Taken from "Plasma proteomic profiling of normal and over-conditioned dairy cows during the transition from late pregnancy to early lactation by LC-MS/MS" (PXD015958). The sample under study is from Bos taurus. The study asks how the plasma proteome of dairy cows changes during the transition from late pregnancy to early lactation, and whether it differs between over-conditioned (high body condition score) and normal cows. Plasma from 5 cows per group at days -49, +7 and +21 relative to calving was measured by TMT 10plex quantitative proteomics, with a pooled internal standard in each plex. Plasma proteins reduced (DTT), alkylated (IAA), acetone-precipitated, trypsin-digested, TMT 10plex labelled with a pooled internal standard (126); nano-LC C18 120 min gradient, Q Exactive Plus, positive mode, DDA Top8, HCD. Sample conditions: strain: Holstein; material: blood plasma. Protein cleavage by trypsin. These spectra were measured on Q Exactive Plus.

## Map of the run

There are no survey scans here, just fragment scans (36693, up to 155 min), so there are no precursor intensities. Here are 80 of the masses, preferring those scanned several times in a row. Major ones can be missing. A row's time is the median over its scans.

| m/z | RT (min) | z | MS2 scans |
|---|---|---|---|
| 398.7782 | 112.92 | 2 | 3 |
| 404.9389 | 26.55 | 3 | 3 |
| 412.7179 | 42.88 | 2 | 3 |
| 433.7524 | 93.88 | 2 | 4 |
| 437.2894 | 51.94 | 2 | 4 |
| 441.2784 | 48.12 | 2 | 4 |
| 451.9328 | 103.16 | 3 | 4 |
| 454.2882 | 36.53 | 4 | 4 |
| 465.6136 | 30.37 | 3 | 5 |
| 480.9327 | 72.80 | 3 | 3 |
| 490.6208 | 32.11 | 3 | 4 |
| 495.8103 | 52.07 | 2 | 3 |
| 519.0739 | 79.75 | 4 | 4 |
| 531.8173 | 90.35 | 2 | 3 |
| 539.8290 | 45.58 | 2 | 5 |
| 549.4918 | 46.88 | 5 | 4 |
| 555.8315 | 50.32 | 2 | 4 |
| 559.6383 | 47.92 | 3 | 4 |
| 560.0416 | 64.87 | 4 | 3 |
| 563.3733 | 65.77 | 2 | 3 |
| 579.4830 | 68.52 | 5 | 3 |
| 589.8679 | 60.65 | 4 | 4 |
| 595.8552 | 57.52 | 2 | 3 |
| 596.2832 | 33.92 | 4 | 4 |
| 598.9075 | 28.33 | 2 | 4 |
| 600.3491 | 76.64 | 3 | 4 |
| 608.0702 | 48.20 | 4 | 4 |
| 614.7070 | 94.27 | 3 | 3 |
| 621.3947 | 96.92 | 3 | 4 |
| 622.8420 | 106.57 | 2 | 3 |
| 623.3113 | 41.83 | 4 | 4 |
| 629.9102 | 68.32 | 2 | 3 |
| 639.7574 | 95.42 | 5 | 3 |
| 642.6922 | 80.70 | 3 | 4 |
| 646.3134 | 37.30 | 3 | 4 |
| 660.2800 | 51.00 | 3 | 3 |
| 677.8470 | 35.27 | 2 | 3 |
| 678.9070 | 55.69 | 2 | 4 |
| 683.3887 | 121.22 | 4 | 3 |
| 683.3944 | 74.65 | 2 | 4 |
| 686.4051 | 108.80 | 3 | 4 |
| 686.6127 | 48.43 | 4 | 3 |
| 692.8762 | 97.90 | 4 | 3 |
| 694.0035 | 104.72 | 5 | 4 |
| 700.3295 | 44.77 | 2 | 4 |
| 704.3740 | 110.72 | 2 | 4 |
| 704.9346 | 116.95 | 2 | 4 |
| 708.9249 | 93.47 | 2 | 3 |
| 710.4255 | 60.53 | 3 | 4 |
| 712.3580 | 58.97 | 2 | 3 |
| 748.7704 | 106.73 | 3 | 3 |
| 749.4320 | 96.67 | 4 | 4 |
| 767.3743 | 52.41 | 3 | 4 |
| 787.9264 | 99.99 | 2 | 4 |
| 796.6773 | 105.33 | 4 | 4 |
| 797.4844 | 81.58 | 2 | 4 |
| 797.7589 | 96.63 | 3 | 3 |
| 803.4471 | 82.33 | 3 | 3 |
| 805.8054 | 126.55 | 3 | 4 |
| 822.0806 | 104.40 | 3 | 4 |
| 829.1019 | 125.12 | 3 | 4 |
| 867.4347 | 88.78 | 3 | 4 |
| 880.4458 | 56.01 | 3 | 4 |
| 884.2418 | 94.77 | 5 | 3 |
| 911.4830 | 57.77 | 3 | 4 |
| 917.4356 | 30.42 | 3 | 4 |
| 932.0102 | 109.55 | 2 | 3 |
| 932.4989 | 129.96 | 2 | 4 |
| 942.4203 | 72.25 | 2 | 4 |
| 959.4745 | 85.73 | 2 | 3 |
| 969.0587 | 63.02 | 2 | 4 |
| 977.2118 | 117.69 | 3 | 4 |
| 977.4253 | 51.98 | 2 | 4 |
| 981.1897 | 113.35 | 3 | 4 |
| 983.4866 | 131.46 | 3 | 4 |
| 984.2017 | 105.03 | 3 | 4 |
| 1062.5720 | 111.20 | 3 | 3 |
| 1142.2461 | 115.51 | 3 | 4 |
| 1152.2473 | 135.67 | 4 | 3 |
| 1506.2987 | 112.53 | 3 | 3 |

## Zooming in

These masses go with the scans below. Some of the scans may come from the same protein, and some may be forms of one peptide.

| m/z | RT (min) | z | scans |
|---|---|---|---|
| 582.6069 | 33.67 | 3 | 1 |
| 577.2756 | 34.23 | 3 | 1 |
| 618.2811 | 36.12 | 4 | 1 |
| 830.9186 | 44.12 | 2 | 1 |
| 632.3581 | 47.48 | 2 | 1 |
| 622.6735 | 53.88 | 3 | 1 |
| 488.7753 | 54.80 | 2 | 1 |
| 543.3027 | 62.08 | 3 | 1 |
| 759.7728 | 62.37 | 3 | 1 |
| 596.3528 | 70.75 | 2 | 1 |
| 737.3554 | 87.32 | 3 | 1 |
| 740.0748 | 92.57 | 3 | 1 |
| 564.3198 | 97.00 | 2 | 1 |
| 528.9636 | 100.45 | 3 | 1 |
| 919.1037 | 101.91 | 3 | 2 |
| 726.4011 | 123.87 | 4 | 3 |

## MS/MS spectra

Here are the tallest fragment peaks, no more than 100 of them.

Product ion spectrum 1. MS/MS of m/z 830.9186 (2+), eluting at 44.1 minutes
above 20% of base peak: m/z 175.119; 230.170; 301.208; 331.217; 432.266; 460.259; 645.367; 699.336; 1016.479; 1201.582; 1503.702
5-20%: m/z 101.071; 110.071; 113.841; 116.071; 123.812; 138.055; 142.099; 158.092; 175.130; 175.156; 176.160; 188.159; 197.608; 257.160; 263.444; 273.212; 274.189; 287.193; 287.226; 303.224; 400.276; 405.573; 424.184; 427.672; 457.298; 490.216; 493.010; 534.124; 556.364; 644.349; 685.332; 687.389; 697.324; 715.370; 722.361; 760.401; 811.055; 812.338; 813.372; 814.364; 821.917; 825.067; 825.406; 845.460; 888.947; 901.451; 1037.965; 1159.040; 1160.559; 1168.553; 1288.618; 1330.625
Annotation: y1 +R = 175.119, y2 +V = 274.189, y6 = 645.367, y7 +D = 760.401, y12 = 1201.582, y13 +E = 1330.625, b1 +(tmt)-T = 331.217, b2 +E = 460.259, b4 +PS = 644.349, b5 +A = 715.370, b7 +GE = 901.451, b8 +D = 1016.479, y1-NH3 = 158.092, y2-NH3 = 257.160, a1 = 303.224, a2 = 432.266, a5 = 687.389, precursor-H2O²⁺ = 821.917, Q immonium = 101.071, whole tag = 230.170
Ranked matches:
- (tmt)-TEPSAGEDGSQVVR, 0.99

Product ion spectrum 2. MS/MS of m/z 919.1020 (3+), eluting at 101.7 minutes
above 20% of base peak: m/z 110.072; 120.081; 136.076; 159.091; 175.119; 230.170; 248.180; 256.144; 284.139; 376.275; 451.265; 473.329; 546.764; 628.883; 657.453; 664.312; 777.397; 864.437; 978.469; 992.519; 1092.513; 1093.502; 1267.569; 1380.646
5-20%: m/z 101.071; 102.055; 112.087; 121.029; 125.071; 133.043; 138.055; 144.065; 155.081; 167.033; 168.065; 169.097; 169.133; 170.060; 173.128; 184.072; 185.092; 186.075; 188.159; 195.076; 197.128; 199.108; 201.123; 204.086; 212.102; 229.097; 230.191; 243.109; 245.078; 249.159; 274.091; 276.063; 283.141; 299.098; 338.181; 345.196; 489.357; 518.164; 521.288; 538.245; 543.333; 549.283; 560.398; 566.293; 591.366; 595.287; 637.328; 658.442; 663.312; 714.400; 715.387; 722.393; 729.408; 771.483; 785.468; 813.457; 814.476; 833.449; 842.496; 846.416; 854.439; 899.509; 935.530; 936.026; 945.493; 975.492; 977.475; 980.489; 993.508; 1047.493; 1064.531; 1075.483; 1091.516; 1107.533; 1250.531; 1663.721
Annotation: y1 +R = 175.119, y2 +Y = 338.181, y3 +L = 451.265, y4 +D = 566.293, y5 +A = 637.328, y8 +QNL = 992.519, y9 +D = 1107.533, y10 +C(cam) = 1267.569, y11 +I = 1380.646, b1 +(tmt)-D = 345.196, b3 +GF = 549.283, b4 +D = 664.312, b5 +I = 777.397, b6 +S = 864.437, b7 +N = 978.469, b8 +N = 1092.513, y8-NH3 = 975.492, y10-NH3 = 1250.531, b6-H2O = 846.416, b8-NH3 = 1075.483, a3 = 521.288, internal-IS-CO = 173.128, internal-IS = 201.123, internal-NP = 212.102, internal-QN = 243.109, internal-PW-CO = 256.144, internal-C(cam)D = 276.063, internal-PW = 284.139, internal-C(cam)DQN = 518.164, Q immonium = 101.071, R-NH3 immonium = 112.087, F immonium = 120.081, C(cam) immonium = 133.043, Y immonium = 136.076, W immonium = 159.091, whole tag = 230.170
Ranked matches:
- (tmt)-DGFDISNNPWIC(cam)DQNLADLYR, 0.99

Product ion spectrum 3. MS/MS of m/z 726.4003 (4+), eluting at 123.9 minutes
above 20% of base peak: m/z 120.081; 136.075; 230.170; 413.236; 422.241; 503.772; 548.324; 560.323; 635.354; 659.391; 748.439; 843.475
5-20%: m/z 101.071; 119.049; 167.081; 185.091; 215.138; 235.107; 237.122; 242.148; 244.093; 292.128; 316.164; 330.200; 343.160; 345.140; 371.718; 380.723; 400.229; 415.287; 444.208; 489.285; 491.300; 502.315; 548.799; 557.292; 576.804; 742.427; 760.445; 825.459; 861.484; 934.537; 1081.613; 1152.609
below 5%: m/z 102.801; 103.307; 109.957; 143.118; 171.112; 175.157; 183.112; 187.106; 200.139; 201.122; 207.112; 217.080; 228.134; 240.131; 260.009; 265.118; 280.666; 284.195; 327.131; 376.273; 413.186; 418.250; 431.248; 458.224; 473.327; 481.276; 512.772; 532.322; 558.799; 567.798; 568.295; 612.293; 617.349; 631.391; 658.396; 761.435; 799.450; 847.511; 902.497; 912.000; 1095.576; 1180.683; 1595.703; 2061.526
Annotation: y2 +K(tmt)D = 491.300, y3 +G = 548.324, y4 +S = 635.354, y5 +L = 748.439, y6 +V = 847.511, y7 +S = 934.537, y8 +F = 1081.613, y9 +V = 1180.683, b2 +(tmt)-ST = 418.250, b3 +A = 489.285, b4 +A = 560.323, b5 +V = 659.391, b6 +T = 760.445, b7 +T = 861.484, b9 +YA = 1095.576, b10 +G = 1152.609, y4-H2O = 617.349, b6-H2O = 742.427, b7-H2O = 843.475, internal-AV-CO = 143.118, internal-AV = 171.112, internal-VT-H2O = 183.112, internal-SV = 187.106, internal-QV-CO = 200.139, internal-VT = 201.122, internal-YA-CO = 207.112, internal-IT = 215.138, internal-TD = 217.080, internal-QV = 228.134, internal-YA = 235.107, internal-TY-CO = 237.122, internal-AAV = 242.148, internal-DQ = 244.093, internal-TY = 265.118, internal-GII = 284.195, internal-YAG = 292.128, internal-TDQ-H2O = 327.131, internal-DQV = 343.160, internal-TDQ = 345.140, internal-GK(tmt) = 415.287, internal-TDQV = 444.208, internal-ITDQ = 458.224, internal-SGK(tmt) = 502.315, Q immonium = 101.071, F immonium = 120.081, Y immonium = 136.075, whole tag = 230.170
Ranked matches:
- (tmt)-STAAVTTYAGIITDQVFSVLSGK(tmt)D, 0.99

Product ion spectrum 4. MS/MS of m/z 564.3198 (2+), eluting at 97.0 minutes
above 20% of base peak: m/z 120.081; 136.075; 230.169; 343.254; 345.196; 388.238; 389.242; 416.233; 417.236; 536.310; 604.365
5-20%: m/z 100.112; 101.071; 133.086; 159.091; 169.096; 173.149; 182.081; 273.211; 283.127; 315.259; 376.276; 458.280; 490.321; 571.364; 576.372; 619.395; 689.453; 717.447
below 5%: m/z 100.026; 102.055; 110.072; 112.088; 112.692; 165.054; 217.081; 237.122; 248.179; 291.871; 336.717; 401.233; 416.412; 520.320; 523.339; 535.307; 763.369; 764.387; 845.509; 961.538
Annotation: y1 +Y = 182.081, y2 +T = 283.127, b1 +(tmt)-L = 343.254, b2 +F = 490.321, b3 +N = 604.365, b4 +I = 717.447, b5 +Q = 845.509, a1 = 315.259, a3 = 576.372, a4 = 689.453, Q immonium = 101.071, F immonium = 120.081, Y immonium = 136.075, whole tag = 230.169
Ranked matches:
- (tmt)-LFNIQTY, 0.99

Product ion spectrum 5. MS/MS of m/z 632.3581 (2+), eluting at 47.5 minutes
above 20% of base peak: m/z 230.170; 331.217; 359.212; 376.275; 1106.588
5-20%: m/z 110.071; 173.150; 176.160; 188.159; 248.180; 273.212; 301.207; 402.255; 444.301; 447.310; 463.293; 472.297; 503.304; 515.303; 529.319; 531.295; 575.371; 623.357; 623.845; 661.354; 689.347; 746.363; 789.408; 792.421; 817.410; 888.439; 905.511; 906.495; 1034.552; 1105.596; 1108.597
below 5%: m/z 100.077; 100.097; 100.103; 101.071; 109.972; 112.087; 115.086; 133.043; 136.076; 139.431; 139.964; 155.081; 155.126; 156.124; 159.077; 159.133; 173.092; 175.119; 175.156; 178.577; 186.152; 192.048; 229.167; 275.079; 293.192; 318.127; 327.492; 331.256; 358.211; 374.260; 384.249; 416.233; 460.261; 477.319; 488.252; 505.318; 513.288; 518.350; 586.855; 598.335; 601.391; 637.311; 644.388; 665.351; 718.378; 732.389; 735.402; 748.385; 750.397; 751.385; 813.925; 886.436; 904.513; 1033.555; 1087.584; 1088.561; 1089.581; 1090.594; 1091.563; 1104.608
Annotation: y1 +K(tmt) = 376.275, y2 +A = 447.310, y3 +A = 518.350, y4 +G = 575.371, y5 +C(cam) = 735.402, y6 +G = 792.421, y7 +L = 905.511, b1 +(tmt)-E = 359.212, b2 +L = 472.297, b3 +G = 529.319, b4 +C(cam) = 689.347, b5 +G = 746.363, b6 +A = 817.410, b7 +A = 888.439, y5-NH3 = 718.378, a1 = 331.217, a2 = 444.301, a4 = 661.354, a6 = 789.408, precursor-H2O²⁺ = 623.357, precursor-NH3²⁺ = 623.845, internal-GC(cam)G = 275.079, C(cam) immonium = 133.043, whole tag = 230.170
Ranked matches:
- (tmt)-ELGC(cam)GAAK(tmt), 0.99

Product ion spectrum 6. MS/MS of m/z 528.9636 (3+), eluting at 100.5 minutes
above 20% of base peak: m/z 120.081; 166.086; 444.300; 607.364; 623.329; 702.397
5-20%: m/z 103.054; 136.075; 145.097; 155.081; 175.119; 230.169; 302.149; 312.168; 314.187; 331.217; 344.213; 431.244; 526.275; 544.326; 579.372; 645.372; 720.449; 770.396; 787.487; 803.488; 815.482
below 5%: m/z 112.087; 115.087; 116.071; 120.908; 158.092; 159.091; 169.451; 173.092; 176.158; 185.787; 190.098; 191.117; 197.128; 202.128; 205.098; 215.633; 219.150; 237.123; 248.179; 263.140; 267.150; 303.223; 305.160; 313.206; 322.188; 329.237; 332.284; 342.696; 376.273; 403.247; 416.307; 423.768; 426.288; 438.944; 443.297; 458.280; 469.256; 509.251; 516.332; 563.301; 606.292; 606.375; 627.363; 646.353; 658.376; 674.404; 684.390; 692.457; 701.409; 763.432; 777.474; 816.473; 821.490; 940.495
Annotation: y1 +R = 175.119, y2 +F = 322.188, y3 +F = 469.256, y4 +G = 526.275, y5 +P = 623.329, y5²⁺ = 312.168, y6 +F = 770.396, y8 +GL = 940.495, b1 +(tmt)-N = 344.213, b2 +S = 431.244, b3 +L = 544.326, b4 +T = 645.372, b5 +G = 702.397, b6 +L = 815.482, y1-NH3 = 158.092, y2-NH3 = 305.160, y4-NH3 = 509.251, b4-H2O = 627.363, b5-H2O = 684.390, a2 = 403.247, a3 = 516.332, a5 = 674.404, a6 = 787.487, internal-PG = 155.081, internal-GF = 205.098, internal-FPG = 302.149, R-NH3 immonium = 112.087, F immonium = 120.081, whole tag = 230.169
Ranked matches:
- (tmt)-NSLTGLFPGFFR, 0.99

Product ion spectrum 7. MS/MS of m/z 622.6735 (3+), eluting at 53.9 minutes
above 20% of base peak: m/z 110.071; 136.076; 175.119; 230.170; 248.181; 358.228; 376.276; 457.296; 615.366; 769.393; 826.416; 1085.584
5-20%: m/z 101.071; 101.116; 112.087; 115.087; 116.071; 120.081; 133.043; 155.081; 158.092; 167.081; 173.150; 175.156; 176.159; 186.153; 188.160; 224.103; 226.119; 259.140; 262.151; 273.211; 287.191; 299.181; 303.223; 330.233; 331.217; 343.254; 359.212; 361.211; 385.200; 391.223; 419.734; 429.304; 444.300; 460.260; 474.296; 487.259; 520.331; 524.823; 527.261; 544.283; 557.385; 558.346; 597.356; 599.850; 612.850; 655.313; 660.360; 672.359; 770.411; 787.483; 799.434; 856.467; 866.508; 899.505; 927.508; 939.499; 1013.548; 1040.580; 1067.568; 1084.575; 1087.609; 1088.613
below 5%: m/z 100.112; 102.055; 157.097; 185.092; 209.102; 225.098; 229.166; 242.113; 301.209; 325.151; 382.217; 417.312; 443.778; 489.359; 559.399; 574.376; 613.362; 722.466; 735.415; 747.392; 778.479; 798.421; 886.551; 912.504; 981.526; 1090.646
Annotation: y1 +R = 175.119, y5 = 487.259, y6 +G = 544.283, y8 +PQ = 769.393, y8²⁺ = 385.200, y9 +G = 826.416, y10 +I = 939.499, b1 +(tmt)-A = 301.209, b2 +G = 358.228, b3 +V = 457.296, b4 +T = 558.346, b5 +G = 615.366, b8 +PSG = 856.467, b9 +A = 927.508, y1-NH3 = 158.092, y6-NH3 = 527.261, y7-NH3 = 655.313, b5-H2O = 597.356, a1 = 273.211, a2 = 330.233, a3 = 429.304, internal-GPS-H2O = 224.103, internal-GPS = 242.113, Q immonium = 101.071, R-NH3 immonium = 112.087, whole tag = 230.170
Ranked matches:
- (tmt)-AGVTGPSGAIGPQGPSGAR, 0.99

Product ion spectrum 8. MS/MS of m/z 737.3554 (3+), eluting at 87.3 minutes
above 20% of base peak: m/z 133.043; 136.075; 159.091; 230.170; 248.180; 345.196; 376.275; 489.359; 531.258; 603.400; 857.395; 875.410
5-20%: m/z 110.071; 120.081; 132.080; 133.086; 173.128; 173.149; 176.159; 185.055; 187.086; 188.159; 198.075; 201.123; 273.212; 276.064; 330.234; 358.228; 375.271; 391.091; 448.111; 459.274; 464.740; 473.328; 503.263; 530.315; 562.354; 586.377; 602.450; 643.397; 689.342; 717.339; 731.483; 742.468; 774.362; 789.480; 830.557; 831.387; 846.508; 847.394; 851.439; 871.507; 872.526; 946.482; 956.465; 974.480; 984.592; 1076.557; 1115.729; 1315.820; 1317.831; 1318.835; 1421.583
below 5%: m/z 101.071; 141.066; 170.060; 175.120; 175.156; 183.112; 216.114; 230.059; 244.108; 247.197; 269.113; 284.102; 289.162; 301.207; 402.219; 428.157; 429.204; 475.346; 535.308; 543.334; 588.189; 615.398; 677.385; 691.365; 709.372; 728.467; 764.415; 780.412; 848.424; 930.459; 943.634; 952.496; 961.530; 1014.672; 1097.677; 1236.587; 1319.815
Annotation: y1 +K(tmt) = 376.275, y2 +L = 489.359, y3 +N = 603.400, y4 +W = 789.480, y5 +G = 846.508, y6 +D = 961.530, y7 +D = 1076.557, y8 +C(cam) = 1236.587, b1 +(tmt)-N(deam) = 345.196, b2 +G = 402.219, b3 +E = 531.258, b4 +W = 717.339, b5 +G = 774.362, b6 +T = 875.410, b7 +V = 974.480, b11 = 1421.583, y3-NH3 = 586.377, b6-H2O = 857.395, b7-H2O = 956.465, a3 = 503.263, a4 = 689.342, a7 = 946.482, internal-TV-CO = 173.128, internal-TV-H2O = 183.112, internal-TV = 201.123, internal-WG-CO = 216.114, internal-WG = 244.108, internal-C(cam)D = 276.064, internal-C(cam)DD = 391.091, internal-C(cam)DDG = 448.111, C(cam) immonium = 133.043, W immonium = 159.091, whole tag = 230.170
Ranked matches:
- (tmt)-N(deam)GEWGTVC(cam)DDGWNLK(tmt), 0.99

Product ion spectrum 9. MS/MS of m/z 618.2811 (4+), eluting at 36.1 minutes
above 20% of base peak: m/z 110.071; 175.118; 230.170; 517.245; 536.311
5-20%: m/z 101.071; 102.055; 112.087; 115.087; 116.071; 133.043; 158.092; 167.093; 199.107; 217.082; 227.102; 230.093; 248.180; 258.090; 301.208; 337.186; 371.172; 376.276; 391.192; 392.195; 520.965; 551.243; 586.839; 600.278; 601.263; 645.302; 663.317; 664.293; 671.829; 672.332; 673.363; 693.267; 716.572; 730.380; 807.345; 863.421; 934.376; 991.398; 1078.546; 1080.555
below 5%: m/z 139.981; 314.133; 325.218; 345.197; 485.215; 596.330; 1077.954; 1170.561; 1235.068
Annotation: y1 +K(tmt) = 376.276, y2 +C(cam) = 536.311, y3 +H = 673.363, y3²⁺ = 337.186, y4 +G = 730.380, y9²⁺ = 671.829, b1 +(tmt)-D = 345.197, b3 +GD = 517.245, b4 +Q = 645.302, b6 +C(cam)E = 934.376, b7 +G = 991.398, b10²⁺ +HPC(cam) = 693.267, y9-NH3²⁺ = 663.317, internal-PC(cam)L = 371.172, internal-PC(cam)LN = 485.215, Q immonium = 101.071, E immonium = 102.055, H immonium = 110.071, C(cam) immonium = 133.043, whole tag = 230.170, y9²⁺ iso1 = 672.332
Ranked matches:
- (tmt)-DGDQC(cam)EGHPC(cam)LNQGHC(cam)K(tmt), 0.99

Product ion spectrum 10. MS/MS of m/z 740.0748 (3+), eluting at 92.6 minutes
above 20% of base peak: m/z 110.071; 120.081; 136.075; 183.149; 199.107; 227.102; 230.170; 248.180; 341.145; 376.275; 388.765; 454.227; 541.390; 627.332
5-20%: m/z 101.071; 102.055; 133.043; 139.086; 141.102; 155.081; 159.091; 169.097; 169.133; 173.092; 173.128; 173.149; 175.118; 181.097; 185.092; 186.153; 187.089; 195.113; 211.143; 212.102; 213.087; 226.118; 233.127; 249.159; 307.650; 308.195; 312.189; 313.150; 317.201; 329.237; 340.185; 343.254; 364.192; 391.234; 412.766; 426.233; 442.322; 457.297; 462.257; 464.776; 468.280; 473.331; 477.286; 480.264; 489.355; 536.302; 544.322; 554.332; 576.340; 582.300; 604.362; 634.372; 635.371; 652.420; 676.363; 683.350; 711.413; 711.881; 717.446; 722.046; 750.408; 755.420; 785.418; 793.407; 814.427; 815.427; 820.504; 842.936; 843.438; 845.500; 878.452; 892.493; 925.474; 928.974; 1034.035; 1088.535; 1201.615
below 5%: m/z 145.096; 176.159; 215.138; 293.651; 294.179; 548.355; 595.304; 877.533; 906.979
Annotation: y1 +K(tmt) = 376.275, y2 +L = 489.355, y3 +Y = 652.420, y5 +PA = 820.504, y6 +G = 877.533, b1 +(tmt)-L = 343.254, b3 +FN = 604.362, b4 +I = 717.446, b5 +Q = 845.500, y14-H2O²⁺ = 928.974, Q immonium = 101.071, F immonium = 120.081, C(cam) immonium = 133.043, Y immonium = 136.075, whole tag = 230.170
Ranked matches:
- (tmt)-LFNIQTYC(cam)AGPAYLK(tmt) via the M+1 peak, 0.85

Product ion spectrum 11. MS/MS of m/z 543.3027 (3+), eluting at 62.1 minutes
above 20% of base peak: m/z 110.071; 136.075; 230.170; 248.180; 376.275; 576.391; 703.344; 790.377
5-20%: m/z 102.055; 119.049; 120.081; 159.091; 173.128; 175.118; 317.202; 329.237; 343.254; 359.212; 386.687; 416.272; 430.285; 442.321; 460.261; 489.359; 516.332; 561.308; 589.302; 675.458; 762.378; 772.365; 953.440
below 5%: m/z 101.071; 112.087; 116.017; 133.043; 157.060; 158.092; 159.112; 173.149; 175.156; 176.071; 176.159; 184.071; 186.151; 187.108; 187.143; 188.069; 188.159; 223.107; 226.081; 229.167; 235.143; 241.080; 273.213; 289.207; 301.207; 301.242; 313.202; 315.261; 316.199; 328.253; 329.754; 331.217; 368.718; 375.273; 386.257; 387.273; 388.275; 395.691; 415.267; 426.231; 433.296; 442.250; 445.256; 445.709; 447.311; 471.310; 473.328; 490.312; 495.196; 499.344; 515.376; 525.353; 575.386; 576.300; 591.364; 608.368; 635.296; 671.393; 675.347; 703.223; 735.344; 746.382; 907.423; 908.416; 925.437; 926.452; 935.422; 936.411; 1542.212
Annotation: y1 +K(tmt) = 376.275, y2 +L = 489.359, y3 +S = 576.391, y4 +V = 675.458, b1 +(tmt)-E = 359.212, b2 +T = 460.261, b3 +E = 589.302, b4 +N = 703.344, b5 +S = 790.377, b6 +Y = 953.440, b2-H2O = 442.250, b5-H2O = 772.365, b6-H2O = 935.422, b6-NH3 = 936.411, a1 = 331.217, a3 = 561.308, a4 = 675.347, a5 = 762.378, internal-VS-CO = 159.112, internal-VS = 187.108, E immonium = 102.055, Y immonium = 136.075, whole tag = 230.170
Ranked matches:
- (tmt)-ETENSYVSLK(tmt), 0.99

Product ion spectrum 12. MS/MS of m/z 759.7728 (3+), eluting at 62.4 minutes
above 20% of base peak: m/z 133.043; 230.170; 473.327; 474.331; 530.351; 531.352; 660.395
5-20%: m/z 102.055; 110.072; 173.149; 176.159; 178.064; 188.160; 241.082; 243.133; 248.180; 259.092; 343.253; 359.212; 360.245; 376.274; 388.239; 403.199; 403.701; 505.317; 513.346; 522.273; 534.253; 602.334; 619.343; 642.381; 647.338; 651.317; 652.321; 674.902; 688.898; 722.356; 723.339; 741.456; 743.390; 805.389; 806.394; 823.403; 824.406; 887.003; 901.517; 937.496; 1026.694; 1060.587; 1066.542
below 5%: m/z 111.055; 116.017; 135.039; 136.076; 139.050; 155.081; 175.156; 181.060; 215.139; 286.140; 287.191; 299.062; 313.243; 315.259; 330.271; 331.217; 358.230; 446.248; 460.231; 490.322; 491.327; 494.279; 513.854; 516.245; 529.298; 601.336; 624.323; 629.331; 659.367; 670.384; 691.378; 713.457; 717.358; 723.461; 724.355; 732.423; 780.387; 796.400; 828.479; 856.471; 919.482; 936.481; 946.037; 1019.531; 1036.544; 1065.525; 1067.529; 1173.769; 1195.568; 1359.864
Annotation: y1 +K(tmt) = 376.274, y2 +E = 505.317, y4 +AD = 691.378, y6 +PL = 901.517, b1 +(tmt)-G = 287.191, b2 +T = 388.239, b6 = 743.390, b7 +L = 856.471, b8 +Y = 1019.531, b9²⁺ +K(tmt) = 688.898, b13²⁺ = 887.003, y3-H2O = 602.334, a2 = 360.245, a7 = 828.479, E immonium = 102.055, Y immonium = 136.076, whole tag = 230.170
Ranked matches:
- (tmt)-GTPSGNLYK(tmt)PLADEK(tmt), 0.90

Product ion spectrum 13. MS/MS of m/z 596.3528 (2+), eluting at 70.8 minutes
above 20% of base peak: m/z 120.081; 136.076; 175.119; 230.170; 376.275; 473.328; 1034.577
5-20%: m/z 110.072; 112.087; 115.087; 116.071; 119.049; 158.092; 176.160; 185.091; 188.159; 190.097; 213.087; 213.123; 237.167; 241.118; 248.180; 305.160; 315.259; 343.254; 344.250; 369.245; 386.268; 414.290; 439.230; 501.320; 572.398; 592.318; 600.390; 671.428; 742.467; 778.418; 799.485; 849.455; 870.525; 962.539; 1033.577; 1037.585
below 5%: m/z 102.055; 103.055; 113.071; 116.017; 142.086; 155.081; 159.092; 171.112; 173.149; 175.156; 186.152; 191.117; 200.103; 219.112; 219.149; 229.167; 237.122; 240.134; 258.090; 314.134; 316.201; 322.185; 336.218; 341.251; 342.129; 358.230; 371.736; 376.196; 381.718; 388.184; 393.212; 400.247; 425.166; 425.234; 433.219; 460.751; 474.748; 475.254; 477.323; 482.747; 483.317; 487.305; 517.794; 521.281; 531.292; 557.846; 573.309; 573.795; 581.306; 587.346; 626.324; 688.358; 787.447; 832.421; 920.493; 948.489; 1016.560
Annotation: y1 +R = 175.119, y2 +F = 322.185, y5 +AGA = 521.281, y6 +A = 592.318, y8 +SV = 778.418, y9 +A = 849.455, y9²⁺ = 425.234, b1 +(tmt)-L = 343.254, b2 +A = 414.290, b3 +S = 501.320, b4 +V = 600.390, b5 +A = 671.428, b6 +A = 742.467, b7 +G = 799.485, b8 +A = 870.525, y1-NH3 = 158.092, y2-NH3 = 305.160, y3-NH3 = 376.196, y4-NH3 = 433.219, y9-NH3 = 832.421, a1 = 315.259, a3 = 473.328, a4 = 572.398, precursor-H2O²⁺ = 587.346, internal-AAG = 200.103, R-NH3 immonium = 112.087, F immonium = 120.081, whole tag = 230.170
Ranked matches:
- (tmt)-LASVAAGAFR, 0.90

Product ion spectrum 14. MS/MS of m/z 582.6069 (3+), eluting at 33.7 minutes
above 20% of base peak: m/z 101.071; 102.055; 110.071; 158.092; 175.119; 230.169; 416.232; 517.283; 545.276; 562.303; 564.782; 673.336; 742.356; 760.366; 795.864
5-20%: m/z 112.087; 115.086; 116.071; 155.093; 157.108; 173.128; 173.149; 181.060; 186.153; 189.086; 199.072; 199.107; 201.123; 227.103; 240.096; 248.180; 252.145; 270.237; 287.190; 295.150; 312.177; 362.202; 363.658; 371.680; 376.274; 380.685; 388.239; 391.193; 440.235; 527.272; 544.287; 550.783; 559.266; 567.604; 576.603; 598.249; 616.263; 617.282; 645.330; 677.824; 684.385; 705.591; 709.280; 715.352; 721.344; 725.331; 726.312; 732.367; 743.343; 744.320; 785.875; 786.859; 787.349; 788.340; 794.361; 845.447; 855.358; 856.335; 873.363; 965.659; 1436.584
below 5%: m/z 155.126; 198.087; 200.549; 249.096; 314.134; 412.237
Annotation: none made
Ranked matches: no peptide assigned

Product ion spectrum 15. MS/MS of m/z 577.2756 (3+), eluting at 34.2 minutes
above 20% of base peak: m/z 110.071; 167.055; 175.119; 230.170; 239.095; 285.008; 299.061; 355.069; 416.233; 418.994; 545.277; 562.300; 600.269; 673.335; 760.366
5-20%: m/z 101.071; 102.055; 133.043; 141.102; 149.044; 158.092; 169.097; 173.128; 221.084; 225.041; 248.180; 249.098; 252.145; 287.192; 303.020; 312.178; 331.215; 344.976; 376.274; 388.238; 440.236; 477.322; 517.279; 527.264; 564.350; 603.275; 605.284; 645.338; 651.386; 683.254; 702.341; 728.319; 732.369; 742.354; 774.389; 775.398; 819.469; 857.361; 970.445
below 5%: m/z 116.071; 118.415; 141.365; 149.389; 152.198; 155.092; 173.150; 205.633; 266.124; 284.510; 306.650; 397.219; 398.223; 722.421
Annotation: y1 +R = 175.119, y2 +H = 312.178, y3 +Q = 440.236, y4 +C(cam) = 600.269, y5 +Q = 728.319, y6 +E = 857.361, y7 +L = 970.445, b1 +(tmt)-G = 287.192, b2 +E = 416.233, b3 +E = 545.277, b4 +Q = 673.335, b5 +S = 760.366, y1-NH3 = 158.092, b2-H2O = 398.223, b3-H2O = 527.264, b5-H2O = 742.354, a2 = 388.238, a3 = 517.279, a4 = 645.338, a5 = 732.369, Q immonium = 101.071, E immonium = 102.055, H immonium = 110.071, C(cam) immonium = 133.043, whole tag = 230.170
Ranked matches:
- (tmt)-GEEQSLEQC(cam)QHR, 0.99

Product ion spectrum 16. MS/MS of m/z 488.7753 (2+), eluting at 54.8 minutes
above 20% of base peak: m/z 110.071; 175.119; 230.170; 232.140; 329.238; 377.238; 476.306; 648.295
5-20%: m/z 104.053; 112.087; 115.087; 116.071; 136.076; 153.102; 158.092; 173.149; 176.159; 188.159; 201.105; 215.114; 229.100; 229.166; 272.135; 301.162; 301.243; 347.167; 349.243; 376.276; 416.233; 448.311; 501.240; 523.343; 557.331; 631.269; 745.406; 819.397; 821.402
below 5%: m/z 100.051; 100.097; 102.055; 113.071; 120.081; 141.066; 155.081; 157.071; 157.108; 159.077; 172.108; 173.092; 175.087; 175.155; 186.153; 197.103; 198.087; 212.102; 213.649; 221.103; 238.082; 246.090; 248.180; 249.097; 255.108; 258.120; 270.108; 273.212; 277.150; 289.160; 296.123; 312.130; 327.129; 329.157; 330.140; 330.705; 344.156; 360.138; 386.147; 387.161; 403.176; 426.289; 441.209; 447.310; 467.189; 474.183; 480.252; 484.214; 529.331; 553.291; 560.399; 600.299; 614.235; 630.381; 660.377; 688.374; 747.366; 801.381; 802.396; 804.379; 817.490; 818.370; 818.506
Annotation: y1 +R = 175.119, y2 +G = 232.140, y3 +N(deam) = 347.167, y5 +PG = 501.240, b1 +(tmt)-F = 377.238, b2 +V = 476.306, b4 +PG = 630.381, b5 +N(deam) = 745.406, y1-H2O = 157.108, y1-NH3 = 158.092, y2-NH3 = 215.114, y3-H2O = 329.157, y3-NH3 = 330.140, y4-NH3 = 387.161, y5-NH3 = 484.214, a1 = 349.243, a2 = 448.311, internal-PGN(deam) = 270.108, internal-PGN(deam)G = 327.129, R-NH3 immonium = 112.087, F immonium = 120.081, whole tag = 230.170
Ranked matches:
- (tmt)-FVPGN(deam)GR, 0.98

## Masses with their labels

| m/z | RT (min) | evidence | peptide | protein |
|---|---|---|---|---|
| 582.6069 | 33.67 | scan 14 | no label | - |
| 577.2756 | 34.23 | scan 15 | (tmt)-GEEQSLEQC(cam)QHR | CD5L |
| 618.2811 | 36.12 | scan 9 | (tmt)-DGDQC(cam)EGHPC(cam)LNQGHC(cam)K(tmt) | F10 |
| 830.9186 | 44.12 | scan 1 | (tmt)-TEPSAGEDGSQVVR | F10 |
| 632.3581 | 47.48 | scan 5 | (tmt)-ELGC(cam)GAAK(tmt) | CD5L |
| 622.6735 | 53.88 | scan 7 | (tmt)-AGVTGPSGAIGPQGPSGAR | CGN1 |
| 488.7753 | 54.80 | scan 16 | (tmt)-FVPGN(deam)GR | CD5L |
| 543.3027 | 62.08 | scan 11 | (tmt)-ETENSYVSLK(tmt) | CRP |
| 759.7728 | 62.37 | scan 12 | (tmt)-GTPSGNLYK(tmt)PLADEK(tmt) | CD5L |
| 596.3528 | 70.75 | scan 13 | (tmt)-LASVAAGAFR | LRG1 |
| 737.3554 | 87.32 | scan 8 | (tmt)-N(deam)GEWGTVC(cam)DDGWNLK(tmt) | CD5L |
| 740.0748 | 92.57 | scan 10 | (tmt)-LFNIQTYC(cam)AGPAYLK(tmt) via the M+1 peak | CPN2 |
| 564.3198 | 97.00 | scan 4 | (tmt)-LFNIQTY | CPN2 |
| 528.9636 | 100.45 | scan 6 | (tmt)-NSLTGLFPGFFR | LRG1 |
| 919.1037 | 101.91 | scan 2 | (tmt)-DGFDISNNPWIC(cam)DQNLADLYR | LRG1 |
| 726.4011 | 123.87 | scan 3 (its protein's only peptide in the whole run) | (tmt)-STAAVTTYAGIITDQVFSVLSGK(tmt)D | APOC2 (rests on one peptide) |

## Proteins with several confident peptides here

- Scans 1 and 9: 2 peptides of Coagulation factor X (F10, P00743). These scans cover residues 86-102 and 220-233 of its 492 residues.
- Scans 2, 6 and 13: 3 peptides of Leucine rich alpha-2-glycoprotein 1 (LRG1, A0AAA9TBW3). These scans cover residues 138-149, 260-269 and 304-324 of its 359 residues.
- Scans 4 and 10: 2 peptides of Carboxypeptidase N subunit 2 (CPN2, A6QP30). These scans cover residues 417-431 of its 548 residues.
- Scans 5, 8, 12, 15 and 16: 5 peptides of CD5 molecule like (CD5L, A6QNW7). These scans cover residues 42-56, 64-86, 400-406 and 416-427 of its 451 residues.